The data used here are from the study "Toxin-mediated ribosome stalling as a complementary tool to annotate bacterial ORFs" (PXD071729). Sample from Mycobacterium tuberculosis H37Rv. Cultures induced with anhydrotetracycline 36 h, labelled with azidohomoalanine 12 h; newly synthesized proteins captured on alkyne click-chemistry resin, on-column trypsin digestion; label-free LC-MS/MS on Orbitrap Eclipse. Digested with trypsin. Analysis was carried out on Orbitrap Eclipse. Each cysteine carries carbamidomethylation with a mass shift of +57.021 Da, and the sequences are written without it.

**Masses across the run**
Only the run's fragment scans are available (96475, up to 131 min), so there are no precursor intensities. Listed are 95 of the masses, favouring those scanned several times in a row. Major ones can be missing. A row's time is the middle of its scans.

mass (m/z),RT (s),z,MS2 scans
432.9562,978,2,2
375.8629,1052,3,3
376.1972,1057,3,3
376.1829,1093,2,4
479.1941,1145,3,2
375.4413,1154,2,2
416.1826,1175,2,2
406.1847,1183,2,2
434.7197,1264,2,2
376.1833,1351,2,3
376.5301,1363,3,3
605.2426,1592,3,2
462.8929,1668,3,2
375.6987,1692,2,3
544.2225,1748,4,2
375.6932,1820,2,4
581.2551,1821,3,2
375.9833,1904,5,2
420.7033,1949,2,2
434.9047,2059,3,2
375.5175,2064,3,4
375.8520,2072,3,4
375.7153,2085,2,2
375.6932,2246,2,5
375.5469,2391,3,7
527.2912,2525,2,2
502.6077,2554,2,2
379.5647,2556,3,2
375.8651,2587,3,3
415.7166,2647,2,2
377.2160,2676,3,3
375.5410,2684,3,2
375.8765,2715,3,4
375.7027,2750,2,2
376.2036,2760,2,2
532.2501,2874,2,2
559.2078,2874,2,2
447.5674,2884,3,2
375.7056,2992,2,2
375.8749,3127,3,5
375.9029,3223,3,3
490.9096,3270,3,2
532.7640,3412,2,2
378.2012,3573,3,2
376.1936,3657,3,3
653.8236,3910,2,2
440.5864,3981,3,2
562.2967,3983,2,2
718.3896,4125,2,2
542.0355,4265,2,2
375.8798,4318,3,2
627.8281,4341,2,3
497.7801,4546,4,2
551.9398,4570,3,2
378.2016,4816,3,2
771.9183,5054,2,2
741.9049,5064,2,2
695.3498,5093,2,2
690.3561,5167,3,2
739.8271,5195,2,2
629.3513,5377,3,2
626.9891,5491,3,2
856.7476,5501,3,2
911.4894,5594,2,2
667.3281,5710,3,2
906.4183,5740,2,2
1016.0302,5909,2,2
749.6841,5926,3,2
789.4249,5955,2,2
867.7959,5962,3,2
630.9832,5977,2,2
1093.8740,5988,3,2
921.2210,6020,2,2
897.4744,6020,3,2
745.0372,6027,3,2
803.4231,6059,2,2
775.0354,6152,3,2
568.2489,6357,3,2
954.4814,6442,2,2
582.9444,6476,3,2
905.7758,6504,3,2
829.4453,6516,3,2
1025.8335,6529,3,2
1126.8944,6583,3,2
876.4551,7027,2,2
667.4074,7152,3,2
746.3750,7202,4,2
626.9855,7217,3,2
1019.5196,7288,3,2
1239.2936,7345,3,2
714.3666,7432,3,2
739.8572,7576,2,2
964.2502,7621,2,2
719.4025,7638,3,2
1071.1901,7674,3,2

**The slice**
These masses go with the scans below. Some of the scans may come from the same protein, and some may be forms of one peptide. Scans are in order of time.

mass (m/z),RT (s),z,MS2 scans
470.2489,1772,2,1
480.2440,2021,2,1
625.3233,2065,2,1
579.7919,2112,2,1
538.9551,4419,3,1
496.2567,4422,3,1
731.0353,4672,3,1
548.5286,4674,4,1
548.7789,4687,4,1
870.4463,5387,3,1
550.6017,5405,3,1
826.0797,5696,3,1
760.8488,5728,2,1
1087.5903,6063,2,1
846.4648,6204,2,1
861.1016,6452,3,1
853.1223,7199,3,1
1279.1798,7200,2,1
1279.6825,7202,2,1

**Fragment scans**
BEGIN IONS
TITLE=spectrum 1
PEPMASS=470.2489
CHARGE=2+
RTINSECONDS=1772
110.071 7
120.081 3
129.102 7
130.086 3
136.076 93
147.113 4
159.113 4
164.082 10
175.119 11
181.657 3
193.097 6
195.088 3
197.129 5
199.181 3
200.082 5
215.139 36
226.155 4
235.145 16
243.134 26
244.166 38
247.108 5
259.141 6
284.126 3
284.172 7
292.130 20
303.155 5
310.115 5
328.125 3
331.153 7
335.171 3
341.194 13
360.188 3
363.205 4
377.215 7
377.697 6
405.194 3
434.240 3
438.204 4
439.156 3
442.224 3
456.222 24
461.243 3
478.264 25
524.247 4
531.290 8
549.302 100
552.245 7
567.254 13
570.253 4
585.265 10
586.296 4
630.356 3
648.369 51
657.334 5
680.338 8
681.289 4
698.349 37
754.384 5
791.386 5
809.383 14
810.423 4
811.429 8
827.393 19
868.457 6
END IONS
Ranking:
1. AGYVATTTR 99%
Annotation:
136.076: immonium Y
175.119: y_1
259.141: y_2-NH3
292.130: b_3
360.188: y_3-NH3
377.215: y_3
461.243: p-H2O++
478.264: y_4
531.290: y_5-H2O
549.302: y_5
630.356: y_6-H2O
648.369: y_6
811.429: y_7
868.457: y_8

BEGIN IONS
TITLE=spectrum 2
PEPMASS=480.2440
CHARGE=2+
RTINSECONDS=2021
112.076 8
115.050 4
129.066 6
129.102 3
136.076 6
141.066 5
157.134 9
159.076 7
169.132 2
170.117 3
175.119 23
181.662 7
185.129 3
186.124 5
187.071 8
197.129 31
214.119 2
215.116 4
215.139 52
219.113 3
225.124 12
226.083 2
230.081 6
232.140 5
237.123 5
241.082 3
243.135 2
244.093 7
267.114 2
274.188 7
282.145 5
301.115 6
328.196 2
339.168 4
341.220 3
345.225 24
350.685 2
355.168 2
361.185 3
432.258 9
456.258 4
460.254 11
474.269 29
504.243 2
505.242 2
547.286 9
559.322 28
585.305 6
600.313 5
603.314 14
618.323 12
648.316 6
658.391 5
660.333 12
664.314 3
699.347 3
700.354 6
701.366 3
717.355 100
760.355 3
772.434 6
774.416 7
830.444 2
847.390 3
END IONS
Ranking:
1. EIGGEEAVR 99%
Annotation:
115.050: int. GG
175.119: y_1
215.139: a_2
225.124: b_2-H2O
226.083: int. GGE-H2O
243.135: b_2
244.093: int. GGE
274.188: y_2
282.145: b_3-H2O
328.196: y_3-NH3
339.168: b_4-H2O
345.225: y_3
456.258: y_4-H2O
474.269: y_4
585.305: y_5-H2O
603.314: y_5
660.333: y_6
699.347: y_7-H2O
717.355: y_7
830.444: y_8
Another precursor seems to contribute: GENVVVEGR, charge 2, m/z 479.75; its peaks: b_2 187.071, y_2 232.140, b_3 301.115, y_3 361.185, y_4 460.254, y_5 559.322, y_6 658.391, y_7 772.434

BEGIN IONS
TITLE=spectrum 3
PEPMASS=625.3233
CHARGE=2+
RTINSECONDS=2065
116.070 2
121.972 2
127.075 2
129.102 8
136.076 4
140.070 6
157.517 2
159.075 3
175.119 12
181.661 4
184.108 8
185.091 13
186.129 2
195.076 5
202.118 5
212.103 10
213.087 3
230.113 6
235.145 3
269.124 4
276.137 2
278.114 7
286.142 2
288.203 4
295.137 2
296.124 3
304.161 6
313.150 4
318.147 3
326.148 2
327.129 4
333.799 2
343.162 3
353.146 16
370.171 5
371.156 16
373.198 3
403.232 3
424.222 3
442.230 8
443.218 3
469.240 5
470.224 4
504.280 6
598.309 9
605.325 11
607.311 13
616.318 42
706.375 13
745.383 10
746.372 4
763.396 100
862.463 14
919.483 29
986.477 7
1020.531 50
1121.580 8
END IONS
Ranking:
1. QTTGVGTTTVER 99%
Annotation:
159.075: int. TG
175.119: y_1
202.118: a_2
212.103: b_2-H2O
213.087: b_2-NH3
230.113: b_2
304.161: y_2
313.150: b_3-H2O
370.171: b_4-H2O
371.156: b_4-NH3
373.198: y_7-H2O++
403.232: y_3
469.240: b_5-H2O
470.224: b_5-NH3
504.280: y_4
605.325: y_5
616.318: p-H2O++
706.375: y_6
745.383: y_7-H2O
746.372: b_8
763.396: y_7
862.463: y_8
919.483: y_9
1020.531: y_10
1121.580: y_11

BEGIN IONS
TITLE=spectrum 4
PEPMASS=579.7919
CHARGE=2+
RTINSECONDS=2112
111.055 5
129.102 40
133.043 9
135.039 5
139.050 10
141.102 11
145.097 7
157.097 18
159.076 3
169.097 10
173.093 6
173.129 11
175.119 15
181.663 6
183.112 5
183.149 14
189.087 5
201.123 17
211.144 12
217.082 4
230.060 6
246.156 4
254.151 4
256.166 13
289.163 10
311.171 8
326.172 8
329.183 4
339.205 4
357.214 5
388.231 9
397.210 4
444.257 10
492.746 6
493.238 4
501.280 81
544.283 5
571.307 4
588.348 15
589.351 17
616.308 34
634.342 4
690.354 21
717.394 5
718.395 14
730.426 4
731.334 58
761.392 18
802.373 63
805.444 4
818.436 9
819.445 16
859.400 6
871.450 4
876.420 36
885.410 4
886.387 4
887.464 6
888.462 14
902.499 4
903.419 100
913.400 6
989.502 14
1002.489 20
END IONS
Ranking:
1. GVVTADDGPTAR 99%
Annotation:
129.102: a_2
145.097: int. TA-CO
157.097: b_2
173.093: int. TA
173.129: int. VT-CO
175.119: y_1
183.112: int. VT-H2O
201.123: int. VT
246.156: y_2
256.166: b_3
339.205: b_4-H2O
357.214: b_4
444.257: y_4
492.746: y_10-H2O++
493.238: y_10-NH3++
501.280: y_5
616.308: y_6
731.334: y_7
802.373: y_8
885.410: y_9-H2O
886.387: y_9-NH3
903.419: y_9
1002.489: y_10
Another precursor seems to contribute: APIDAGTAASQR, charge 2, m/z 579.30; its peaks: b_2 169.097, b_4 397.210, y_7 690.354, y_8 761.392, y_9 876.420, y_10 989.502

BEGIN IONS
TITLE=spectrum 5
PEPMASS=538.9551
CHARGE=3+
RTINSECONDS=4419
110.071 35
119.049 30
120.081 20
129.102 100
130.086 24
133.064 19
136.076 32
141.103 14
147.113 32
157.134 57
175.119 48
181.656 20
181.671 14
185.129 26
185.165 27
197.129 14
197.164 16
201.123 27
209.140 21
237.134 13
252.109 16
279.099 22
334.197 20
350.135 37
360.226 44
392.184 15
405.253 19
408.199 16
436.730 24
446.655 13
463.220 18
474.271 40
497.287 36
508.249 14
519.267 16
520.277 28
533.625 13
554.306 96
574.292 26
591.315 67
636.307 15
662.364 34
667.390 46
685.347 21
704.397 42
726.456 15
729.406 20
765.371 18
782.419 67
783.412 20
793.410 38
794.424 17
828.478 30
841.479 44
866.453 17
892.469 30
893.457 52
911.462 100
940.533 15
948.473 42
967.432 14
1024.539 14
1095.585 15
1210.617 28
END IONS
Ranking:
1. KLYDAIEDLGHGGVK 99%
Annotation:
110.071: immonium H
129.102: y_1-H2O
130.086: y_1-NH3
136.076: immonium Y
147.113: y_1
157.134: int. AI-CO
185.129: int. AI
252.109: int. GHG
279.099: int. YD
334.197: y_7++
350.135: int. YDA
360.226: y_4
392.184: int. LYD
405.253: b_3
463.220: int. LYDA
497.287: y_5
520.277: b_4
554.306: y_6
574.292: b_5-NH3
591.315: b_5
667.390: y_7
685.347: b_13++
704.397: b_6
782.419: y_8
893.457: y_9-H2O
911.462: y_9
948.473: b_8
1024.539: y_10
1095.585: y_11
1210.617: y_12

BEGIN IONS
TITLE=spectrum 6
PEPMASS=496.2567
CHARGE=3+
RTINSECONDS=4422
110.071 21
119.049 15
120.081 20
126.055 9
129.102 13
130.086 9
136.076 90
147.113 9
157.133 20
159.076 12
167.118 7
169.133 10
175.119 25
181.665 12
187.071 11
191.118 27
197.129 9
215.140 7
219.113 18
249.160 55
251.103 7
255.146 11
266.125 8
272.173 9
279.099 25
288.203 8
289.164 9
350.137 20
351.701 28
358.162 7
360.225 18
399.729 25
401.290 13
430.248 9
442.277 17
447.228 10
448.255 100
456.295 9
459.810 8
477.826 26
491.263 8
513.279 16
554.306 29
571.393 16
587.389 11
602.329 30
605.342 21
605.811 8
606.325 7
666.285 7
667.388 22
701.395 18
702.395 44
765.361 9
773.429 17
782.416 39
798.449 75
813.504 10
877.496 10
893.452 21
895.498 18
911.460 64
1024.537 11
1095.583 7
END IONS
Compared with scan 5, this peptide measures about 128.10 Da lighter. Shared peaks include scan 5's y_1, y_4, y_6, y_7, y_8, y_9, y_10 and y_11.
Ranking:
1. LYDAIEDLGHGGVK 99%
Annotation:
110.071: immonium H
129.102: y_1-H2O
130.086: y_1-NH3
136.076: immonium Y
147.113: y_1
249.160: a_2
350.137: int. YDA
358.162: int. IED
360.225: y_4
447.228: y_9-H2O++
554.306: y_6
605.811: y_12++
667.388: y_7
782.416: y_8
893.452: y_9-H2O
911.460: y_9
1024.537: y_10
1095.583: y_11
Another precursor seems to contribute: AFAPYGLPR, charge 2, m/z 496.27; its peaks: y_1 175.119, b_2 219.113, y_2 272.173, y_4 442.277, y_5 605.342, y_6 702.395, y_7 773.429

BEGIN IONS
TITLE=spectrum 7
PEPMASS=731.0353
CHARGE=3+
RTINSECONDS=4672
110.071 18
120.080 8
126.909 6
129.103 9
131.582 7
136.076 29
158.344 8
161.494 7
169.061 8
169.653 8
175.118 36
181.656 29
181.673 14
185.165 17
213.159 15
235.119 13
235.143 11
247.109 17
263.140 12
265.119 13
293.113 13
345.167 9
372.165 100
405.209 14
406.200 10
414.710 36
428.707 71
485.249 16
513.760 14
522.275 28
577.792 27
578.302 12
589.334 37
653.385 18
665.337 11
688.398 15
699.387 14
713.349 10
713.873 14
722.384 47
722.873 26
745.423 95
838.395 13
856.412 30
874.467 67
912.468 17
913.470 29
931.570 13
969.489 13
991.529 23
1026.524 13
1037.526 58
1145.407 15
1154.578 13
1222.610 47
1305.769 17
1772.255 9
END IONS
Ranking:
1. HPQHENLLGQYEGVALTER 99%
Annotation:
110.071: immonium H
136.076: immonium Y
175.118: y_1
235.119: b_2
265.119: int. YE-CO
293.113: int. YE
345.167: b_3-H2O
372.165: b_6++
405.209: y_3
428.707: b_7++
485.249: b_8++
513.760: b_9++
577.792: b_10++
589.334: y_5
688.398: y_6
745.423: y_7
838.395: b_7-H2O
856.412: b_7
874.467: y_8
969.489: b_8
1026.524: b_9
1037.526: y_9
1154.578: b_10
1222.610: y_11

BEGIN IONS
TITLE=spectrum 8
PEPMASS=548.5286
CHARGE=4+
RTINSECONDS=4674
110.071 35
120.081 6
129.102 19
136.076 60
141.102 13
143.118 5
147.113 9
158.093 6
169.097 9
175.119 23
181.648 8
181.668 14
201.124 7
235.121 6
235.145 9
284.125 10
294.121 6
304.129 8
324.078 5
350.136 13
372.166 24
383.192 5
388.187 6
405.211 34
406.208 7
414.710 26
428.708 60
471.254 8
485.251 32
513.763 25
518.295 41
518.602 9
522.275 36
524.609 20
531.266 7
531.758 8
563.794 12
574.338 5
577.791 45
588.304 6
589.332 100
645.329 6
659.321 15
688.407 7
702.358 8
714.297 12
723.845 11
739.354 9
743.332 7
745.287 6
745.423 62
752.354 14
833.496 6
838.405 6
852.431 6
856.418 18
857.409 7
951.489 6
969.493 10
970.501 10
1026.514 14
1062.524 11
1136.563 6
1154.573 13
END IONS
The same neutral mass as scan 7, in a different charge state and at about the same time. The peaks in common include that scan's b_9++, b_10, b_10++, y_1, y_3, y_5, y_6 and y_7.
Ranking:
1. HPQHENLLGQYEGVALTER 99%
Annotation:
110.071: immonium H
136.076: immonium Y
158.093: y_1-NH3
175.119: y_1
235.121: b_2
350.136: int. YEG
372.166: b_6++
388.187: y_3-NH3
405.211: y_3
428.708: b_7++
485.251: b_8++
513.763: b_9++
518.295: y_4
577.791: b_10++
589.332: y_5
659.321: b_11++
688.407: y_6
723.845: b_12++
745.423: y_7
752.354: b_13++
838.405: b_7-H2O
951.489: b_8-H2O
969.493: b_8
970.501: b_8 isotope
1026.514: b_9
1136.563: b_10-H2O
1154.573: b_10

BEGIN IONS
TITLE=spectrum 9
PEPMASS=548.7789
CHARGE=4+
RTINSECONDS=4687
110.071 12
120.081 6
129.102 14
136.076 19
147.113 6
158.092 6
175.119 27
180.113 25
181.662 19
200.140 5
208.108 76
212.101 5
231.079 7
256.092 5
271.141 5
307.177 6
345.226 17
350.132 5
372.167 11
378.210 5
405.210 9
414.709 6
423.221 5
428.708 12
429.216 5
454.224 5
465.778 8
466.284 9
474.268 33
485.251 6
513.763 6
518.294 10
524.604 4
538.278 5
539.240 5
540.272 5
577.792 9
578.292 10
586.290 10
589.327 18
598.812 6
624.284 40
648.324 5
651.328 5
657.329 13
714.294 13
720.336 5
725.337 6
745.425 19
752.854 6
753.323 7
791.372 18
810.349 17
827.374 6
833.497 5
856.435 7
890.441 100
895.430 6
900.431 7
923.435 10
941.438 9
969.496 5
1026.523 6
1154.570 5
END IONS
Ranking:
1. HPQHENLLGQYEGVALTER with an M+1 precursor 99%
Annotation:
110.071: immonium H
136.076: immonium Y
158.092: y_1-NH3
175.119: y_1
372.167: b_6++
405.210: y_3
428.708: b_7++
485.251: b_8++
513.763: b_9++
518.294: y_4
577.792: b_10++
578.292: b_10++ isotope
589.327: y_5
745.425: y_7
969.496: b_8
1026.523: b_9
1154.570: b_10

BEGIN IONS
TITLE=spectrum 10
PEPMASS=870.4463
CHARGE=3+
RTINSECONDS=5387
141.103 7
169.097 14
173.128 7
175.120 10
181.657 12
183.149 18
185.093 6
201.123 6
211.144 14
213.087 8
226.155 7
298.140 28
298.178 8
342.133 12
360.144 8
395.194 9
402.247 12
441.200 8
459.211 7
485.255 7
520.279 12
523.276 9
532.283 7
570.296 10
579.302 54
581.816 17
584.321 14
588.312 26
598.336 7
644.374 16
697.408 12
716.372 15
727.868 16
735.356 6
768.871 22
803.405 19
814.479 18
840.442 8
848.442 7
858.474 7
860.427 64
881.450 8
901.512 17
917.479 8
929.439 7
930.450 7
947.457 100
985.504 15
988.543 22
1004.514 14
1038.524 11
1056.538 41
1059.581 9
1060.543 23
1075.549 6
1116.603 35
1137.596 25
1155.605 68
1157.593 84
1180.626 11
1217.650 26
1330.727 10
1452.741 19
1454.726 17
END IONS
Ranking:
1. ETEVIYLHAVPAEPLSGSQGEGGLR 99%
Annotation:
141.103: int. PA-CO
169.097: int. PA
173.128: int. LS-CO
175.120: y_1
183.149: int. PL-CO
201.123: int. LS
211.144: int. PL
213.087: b_2-H2O
298.140: int. PAE
298.178: int. PLS
342.133: b_3-H2O
360.144: b_3
395.194: int. PAEP
402.247: y_4
441.200: b_4-H2O
459.211: b_4
485.255: int. YLHA
570.296: y_6-H2O
579.302: y_12++
588.312: y_6
716.372: y_7
727.868: y_15++
735.356: b_6
803.405: y_8
848.442: b_7
860.427: y_9
881.450: y_18++
929.439: y_10-H2O
930.450: y_10-H2O isotope
947.457: y_10
985.504: b_8
1038.524: b_9-H2O
1056.538: b_9
1060.543: y_11
1116.603: y_22-H2O++
1137.596: b_10-H2O
1155.605: b_10
1157.593: y_12
1452.741: b_13
1454.726: y_15

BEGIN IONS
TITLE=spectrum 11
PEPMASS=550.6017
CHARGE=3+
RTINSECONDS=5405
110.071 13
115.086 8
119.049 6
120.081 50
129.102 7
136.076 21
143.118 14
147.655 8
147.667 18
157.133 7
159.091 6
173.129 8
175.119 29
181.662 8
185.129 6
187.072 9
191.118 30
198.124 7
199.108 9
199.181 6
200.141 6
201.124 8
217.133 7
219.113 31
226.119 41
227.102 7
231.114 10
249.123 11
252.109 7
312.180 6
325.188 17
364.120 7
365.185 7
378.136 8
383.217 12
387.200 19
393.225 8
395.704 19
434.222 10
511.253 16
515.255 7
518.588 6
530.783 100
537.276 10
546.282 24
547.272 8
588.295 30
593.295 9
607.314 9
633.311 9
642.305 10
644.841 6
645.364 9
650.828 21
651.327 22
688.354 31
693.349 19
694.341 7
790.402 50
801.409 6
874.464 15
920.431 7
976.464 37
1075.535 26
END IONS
Ranking:
1. FAMPQVGEPFYAHR 99%
Annotation:
110.071: immonium H
120.081: immonium F
136.076: immonium Y
175.119: y_1
187.072: int. GE
191.118: a_2
198.124: int. PQ-CO
199.108: int. EP-CO
219.113: b_2
226.119: int. PQ
227.102: int. EP
312.180: y_2
325.188: int. PQV
383.217: y_3
395.704: y_6++
434.222: y_11+++
511.253: int. PQVGE
546.282: y_4
593.295: y_10-H2O++
650.828: y_11++
651.327: y_11++ isotope
693.349: y_5
790.402: y_6
976.464: y_8
1075.535: y_9

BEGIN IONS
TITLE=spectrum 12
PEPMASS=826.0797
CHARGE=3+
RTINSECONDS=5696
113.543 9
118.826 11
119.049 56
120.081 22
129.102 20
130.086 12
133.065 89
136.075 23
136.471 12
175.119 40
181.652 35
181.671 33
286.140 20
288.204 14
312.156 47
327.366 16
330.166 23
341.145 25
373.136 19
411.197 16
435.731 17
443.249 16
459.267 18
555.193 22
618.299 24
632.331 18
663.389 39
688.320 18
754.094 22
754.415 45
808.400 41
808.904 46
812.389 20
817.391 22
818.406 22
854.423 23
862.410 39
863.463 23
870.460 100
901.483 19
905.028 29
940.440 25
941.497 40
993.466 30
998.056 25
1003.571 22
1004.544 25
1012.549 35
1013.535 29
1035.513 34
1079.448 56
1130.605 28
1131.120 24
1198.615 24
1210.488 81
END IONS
Ranking:
1. HLDALIEAGDAEASAAAPWQQVGR 90%
Annotation:
175.119: y_1
373.136: int. EAGD
435.731: y_7++
459.267: y_4
618.299: b_12++
663.389: b_6
863.463: b_8
870.460: y_7
941.497: y_8
1035.513: b_10

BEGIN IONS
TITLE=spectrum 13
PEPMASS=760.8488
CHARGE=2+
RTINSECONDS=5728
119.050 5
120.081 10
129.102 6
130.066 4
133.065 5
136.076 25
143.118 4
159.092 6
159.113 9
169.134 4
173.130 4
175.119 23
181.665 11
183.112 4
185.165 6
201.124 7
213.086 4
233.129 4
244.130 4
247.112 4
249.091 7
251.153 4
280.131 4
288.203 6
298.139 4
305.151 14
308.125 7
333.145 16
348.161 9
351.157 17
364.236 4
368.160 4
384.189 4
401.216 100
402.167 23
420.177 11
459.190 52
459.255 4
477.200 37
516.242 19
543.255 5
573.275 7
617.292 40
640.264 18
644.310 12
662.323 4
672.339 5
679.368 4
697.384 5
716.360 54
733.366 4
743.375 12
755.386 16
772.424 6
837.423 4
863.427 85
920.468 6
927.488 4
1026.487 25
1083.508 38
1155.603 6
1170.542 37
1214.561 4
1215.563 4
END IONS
Ranking: no peptide assigned

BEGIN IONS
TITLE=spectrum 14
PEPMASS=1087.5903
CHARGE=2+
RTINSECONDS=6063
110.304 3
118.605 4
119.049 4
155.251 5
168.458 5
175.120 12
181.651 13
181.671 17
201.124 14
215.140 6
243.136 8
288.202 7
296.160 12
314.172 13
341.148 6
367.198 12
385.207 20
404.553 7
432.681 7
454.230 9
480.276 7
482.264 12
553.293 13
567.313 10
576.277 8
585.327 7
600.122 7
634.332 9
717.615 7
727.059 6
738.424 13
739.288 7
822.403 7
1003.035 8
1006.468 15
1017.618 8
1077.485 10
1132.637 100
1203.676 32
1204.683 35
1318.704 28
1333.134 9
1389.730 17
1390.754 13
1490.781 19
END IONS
Ranking:
1. EIAALSVTADAPPTVSYSLIR 99%
Annotation:
175.120: y_1
201.124: int. LS
215.140: a_2
243.136: b_2
288.202: y_2
296.160: b_3-H2O
314.172: b_3
367.198: b_4-H2O
385.207: b_4
480.276: b_5-H2O
482.264: int. PPTVS
567.313: b_6-H2O
585.327: b_6
738.424: y_6
1132.637: y_10
1203.676: y_11
1204.683: y_11 isotope
1318.704: y_12
1389.730: y_13
1490.781: y_14

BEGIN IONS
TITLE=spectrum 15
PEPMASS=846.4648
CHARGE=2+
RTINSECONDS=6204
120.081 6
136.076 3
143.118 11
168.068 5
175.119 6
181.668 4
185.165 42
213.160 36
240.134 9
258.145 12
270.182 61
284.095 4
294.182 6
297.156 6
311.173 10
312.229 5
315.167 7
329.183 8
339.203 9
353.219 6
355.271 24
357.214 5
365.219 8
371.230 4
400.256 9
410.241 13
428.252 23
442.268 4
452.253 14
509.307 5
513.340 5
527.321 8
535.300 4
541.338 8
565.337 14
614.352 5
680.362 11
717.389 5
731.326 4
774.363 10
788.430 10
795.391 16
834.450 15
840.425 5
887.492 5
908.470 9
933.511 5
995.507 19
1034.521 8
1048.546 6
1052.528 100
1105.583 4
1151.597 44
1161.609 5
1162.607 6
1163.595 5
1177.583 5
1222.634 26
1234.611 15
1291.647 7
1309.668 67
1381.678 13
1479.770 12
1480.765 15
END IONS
Ranking:
1. IVGISAVGSIDDLSAFK 99%
Annotation:
120.081: immonium F
185.165: a_2
213.160: b_2
240.134: int. GIS-H2O
258.145: int. GIS
270.182: b_3
294.182: y_2
315.167: int. SAVG
329.183: int. GISA
357.214: int. VGIS
365.219: y_3
371.230: int. ISAV
452.253: y_4
513.340: a_6
541.338: b_6
565.337: y_5
680.362: y_6
795.391: y_7
908.470: y_8
995.507: y_9
1034.521: y_10-H2O
1052.528: y_10
1151.597: y_11
1222.634: y_12
1291.647: y_13-H2O
1309.668: y_13
1479.770: y_15
1480.765: y_15 isotope
Another precursor seems to contribute: VLVFGEDVAVEGGVFR, charge 2, m/z 846.95; its peaks: y_1 175.119, b_3 312.229, y_5 535.300, y_8 834.450, y_9 933.511, y_10 1048.546, y_11 1177.583, y_12 1234.611, y_13 1381.678

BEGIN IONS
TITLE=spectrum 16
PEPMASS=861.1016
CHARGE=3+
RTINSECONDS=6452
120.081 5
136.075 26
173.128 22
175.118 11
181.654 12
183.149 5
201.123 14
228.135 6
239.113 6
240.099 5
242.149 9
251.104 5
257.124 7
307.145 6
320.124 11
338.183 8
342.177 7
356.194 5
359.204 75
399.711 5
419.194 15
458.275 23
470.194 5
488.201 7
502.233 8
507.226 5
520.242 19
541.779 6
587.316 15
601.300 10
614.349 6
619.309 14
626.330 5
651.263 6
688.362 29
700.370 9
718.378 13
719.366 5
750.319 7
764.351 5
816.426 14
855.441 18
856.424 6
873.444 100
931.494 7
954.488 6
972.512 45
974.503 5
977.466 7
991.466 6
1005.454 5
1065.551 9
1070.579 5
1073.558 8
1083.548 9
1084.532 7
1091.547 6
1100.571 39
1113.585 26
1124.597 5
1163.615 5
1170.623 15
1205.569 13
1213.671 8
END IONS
Ranking: unidentified

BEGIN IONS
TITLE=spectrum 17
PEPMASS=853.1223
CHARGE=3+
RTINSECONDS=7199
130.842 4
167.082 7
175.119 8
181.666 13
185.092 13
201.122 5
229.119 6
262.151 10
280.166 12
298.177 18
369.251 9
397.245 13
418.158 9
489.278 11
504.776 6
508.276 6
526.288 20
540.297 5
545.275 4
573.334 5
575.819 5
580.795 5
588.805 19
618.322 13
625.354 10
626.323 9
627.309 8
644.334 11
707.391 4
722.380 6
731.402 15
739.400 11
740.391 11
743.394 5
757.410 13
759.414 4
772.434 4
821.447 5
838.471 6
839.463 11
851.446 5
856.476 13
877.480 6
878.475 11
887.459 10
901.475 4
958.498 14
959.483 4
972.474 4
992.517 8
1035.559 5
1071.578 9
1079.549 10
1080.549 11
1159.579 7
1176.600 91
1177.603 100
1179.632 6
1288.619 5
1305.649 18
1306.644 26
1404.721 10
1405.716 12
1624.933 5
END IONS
Ranking:
1. TSNDLLLVPSIVEPSNFLENISR 99%
Annotation:
167.082: int. PS-H2O
175.119: y_1
185.092: int. PS
201.122: int. SI
229.119: int. DL
262.151: y_2
280.166: int. PSI-H2O
298.177: int. PSI
397.245: int. LVPS
418.158: b_4
489.278: y_4
526.288: int. PSIVE
588.805: y_10++
618.322: y_5
626.323: b_6-H2O
644.334: b_6
731.402: y_6
739.400: b_7-H2O
740.391: b_7-NH3
757.410: b_7
838.471: b_8-H2O
851.446: y_15++
856.476: b_8
878.475: y_7
992.517: y_8
1079.549: y_9
1080.549: y_9 isotope
1159.579: y_10-NH3
1176.600: y_10
1177.603: y_10 isotope
1288.619: y_11-NH3
1305.649: y_11
1306.644: y_11 isotope
1404.721: y_12
1405.716: y_12 isotope
Another precursor seems to contribute: TSVQFVGPLSVVDSALADQAEAVVR, charge 3, m/z 853.45; its peaks: y_5 573.334, y_7 772.434, y_8 887.459, y_9 958.498, y_10 1071.578

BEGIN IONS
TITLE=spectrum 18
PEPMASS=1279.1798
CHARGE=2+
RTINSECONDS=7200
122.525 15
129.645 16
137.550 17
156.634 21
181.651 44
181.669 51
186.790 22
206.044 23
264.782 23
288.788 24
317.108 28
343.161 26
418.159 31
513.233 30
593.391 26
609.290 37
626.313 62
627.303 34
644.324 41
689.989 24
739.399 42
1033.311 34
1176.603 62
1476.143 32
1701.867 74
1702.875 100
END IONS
The same neutral mass as scan 17, in a different charge state and at about the same time. Shared peaks include scan 17's b_4, b_6 and y_10.
Ranking:
1. TSNDLLLVPSIVEPSNFLENISR 60%
2. other 40%
Annotation:
317.108: int. SND
343.161: int. NDL
418.159: b_4
513.233: b_5-H2O
626.313: b_6-H2O
627.303: b_6-NH3
644.324: b_6
739.399: b_7-H2O
1176.603: y_10
1701.867: y_15
1702.875: y_15 isotope

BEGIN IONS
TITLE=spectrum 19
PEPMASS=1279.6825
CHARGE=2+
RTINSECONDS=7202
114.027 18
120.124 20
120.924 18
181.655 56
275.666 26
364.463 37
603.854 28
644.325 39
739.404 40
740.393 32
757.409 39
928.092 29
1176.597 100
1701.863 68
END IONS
Ranking:
1. TSNDLLLVPSIVEPSNFLENISR with an M+1 precursor 60%
2. other 40%
Annotation:
644.325: b_6
739.404: b_7-H2O
740.393: b_7-NH3
757.409: b_7
1176.597: y_10
1701.863: y_15

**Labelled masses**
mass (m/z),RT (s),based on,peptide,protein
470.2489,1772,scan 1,AGYVATTTR,Probable transcriptional regulatory protein (O53151)
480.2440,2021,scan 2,EIGGEEAVR,Probable transcriptional regulatory protein (O53151)
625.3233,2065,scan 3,QTTGVGTTTVER,Uncharacterized protein (P95232)
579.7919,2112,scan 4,GVVTADDGPTAR,Uncharacterized protein (P95232)
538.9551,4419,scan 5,KLYDAIEDLGHGGVK,Uncharacterized protein (P95232)
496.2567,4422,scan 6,LYDAIEDLGHGGVK,Uncharacterized protein (P95232)
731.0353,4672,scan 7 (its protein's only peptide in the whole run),HPQHENLLGQYEGVALTER,Uncharacterized protein (P96242) (rests on one peptide)
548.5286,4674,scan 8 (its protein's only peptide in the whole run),HPQHENLLGQYEGVALTER,Uncharacterized protein (P96242) (rests on one peptide)
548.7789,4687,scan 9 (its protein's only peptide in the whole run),HPQHENLLGQYEGVALTER with an M+1 precursor,Uncharacterized protein (P96242) (rests on one peptide)
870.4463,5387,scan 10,ETEVIYLHAVPAEPLSGSQGEGGLR,Uncharacterized protein (P95232)
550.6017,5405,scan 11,FAMPQVGEPFYAHR,Uncharacterized protein (P95232)
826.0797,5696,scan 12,HLDALIEAGDAEASAAAPWQQVGR,Probable transcriptional regulatory protein (O53151)
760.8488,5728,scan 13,not assigned,-
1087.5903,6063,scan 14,EIAALSVTADAPPTVSYSLIR,Uncharacterized protein (P95232)
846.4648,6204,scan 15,IVGISAVGSIDDLSAFK,Uncharacterized protein (P95232)
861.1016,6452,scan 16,not assigned,-
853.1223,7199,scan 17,TSNDLLLVPSIVEPSNFLENISR,Uncharacterized protein (P95232)
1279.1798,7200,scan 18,TSNDLLLVPSIVEPSNFLENISR (uncertain),"Uncharacterized protein (P95232), if the peptide is right"
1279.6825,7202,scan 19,TSNDLLLVPSIVEPSNFLENISR with an M+1 precursor (uncertain),"Uncharacterized protein (P95232), if the peptide is right"

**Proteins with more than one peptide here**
- Scans 1, 2 and 12: 3 peptides of Probable transcriptional regulatory protein (Rv1460, O53151). These scans cover residues 76-99, 133-141 and 180-188 of its 268 residues.
- Scans 3, 4, 5, 6, 10, 11, 14, 15 and 17: 9 peptides of Uncharacterized protein (Rv2336, P95232). These scans cover residues 23-34, 116-157, 170-205, 237-250 and 256-290 of its 322 residues. Scans 18 and 19 may belong here too.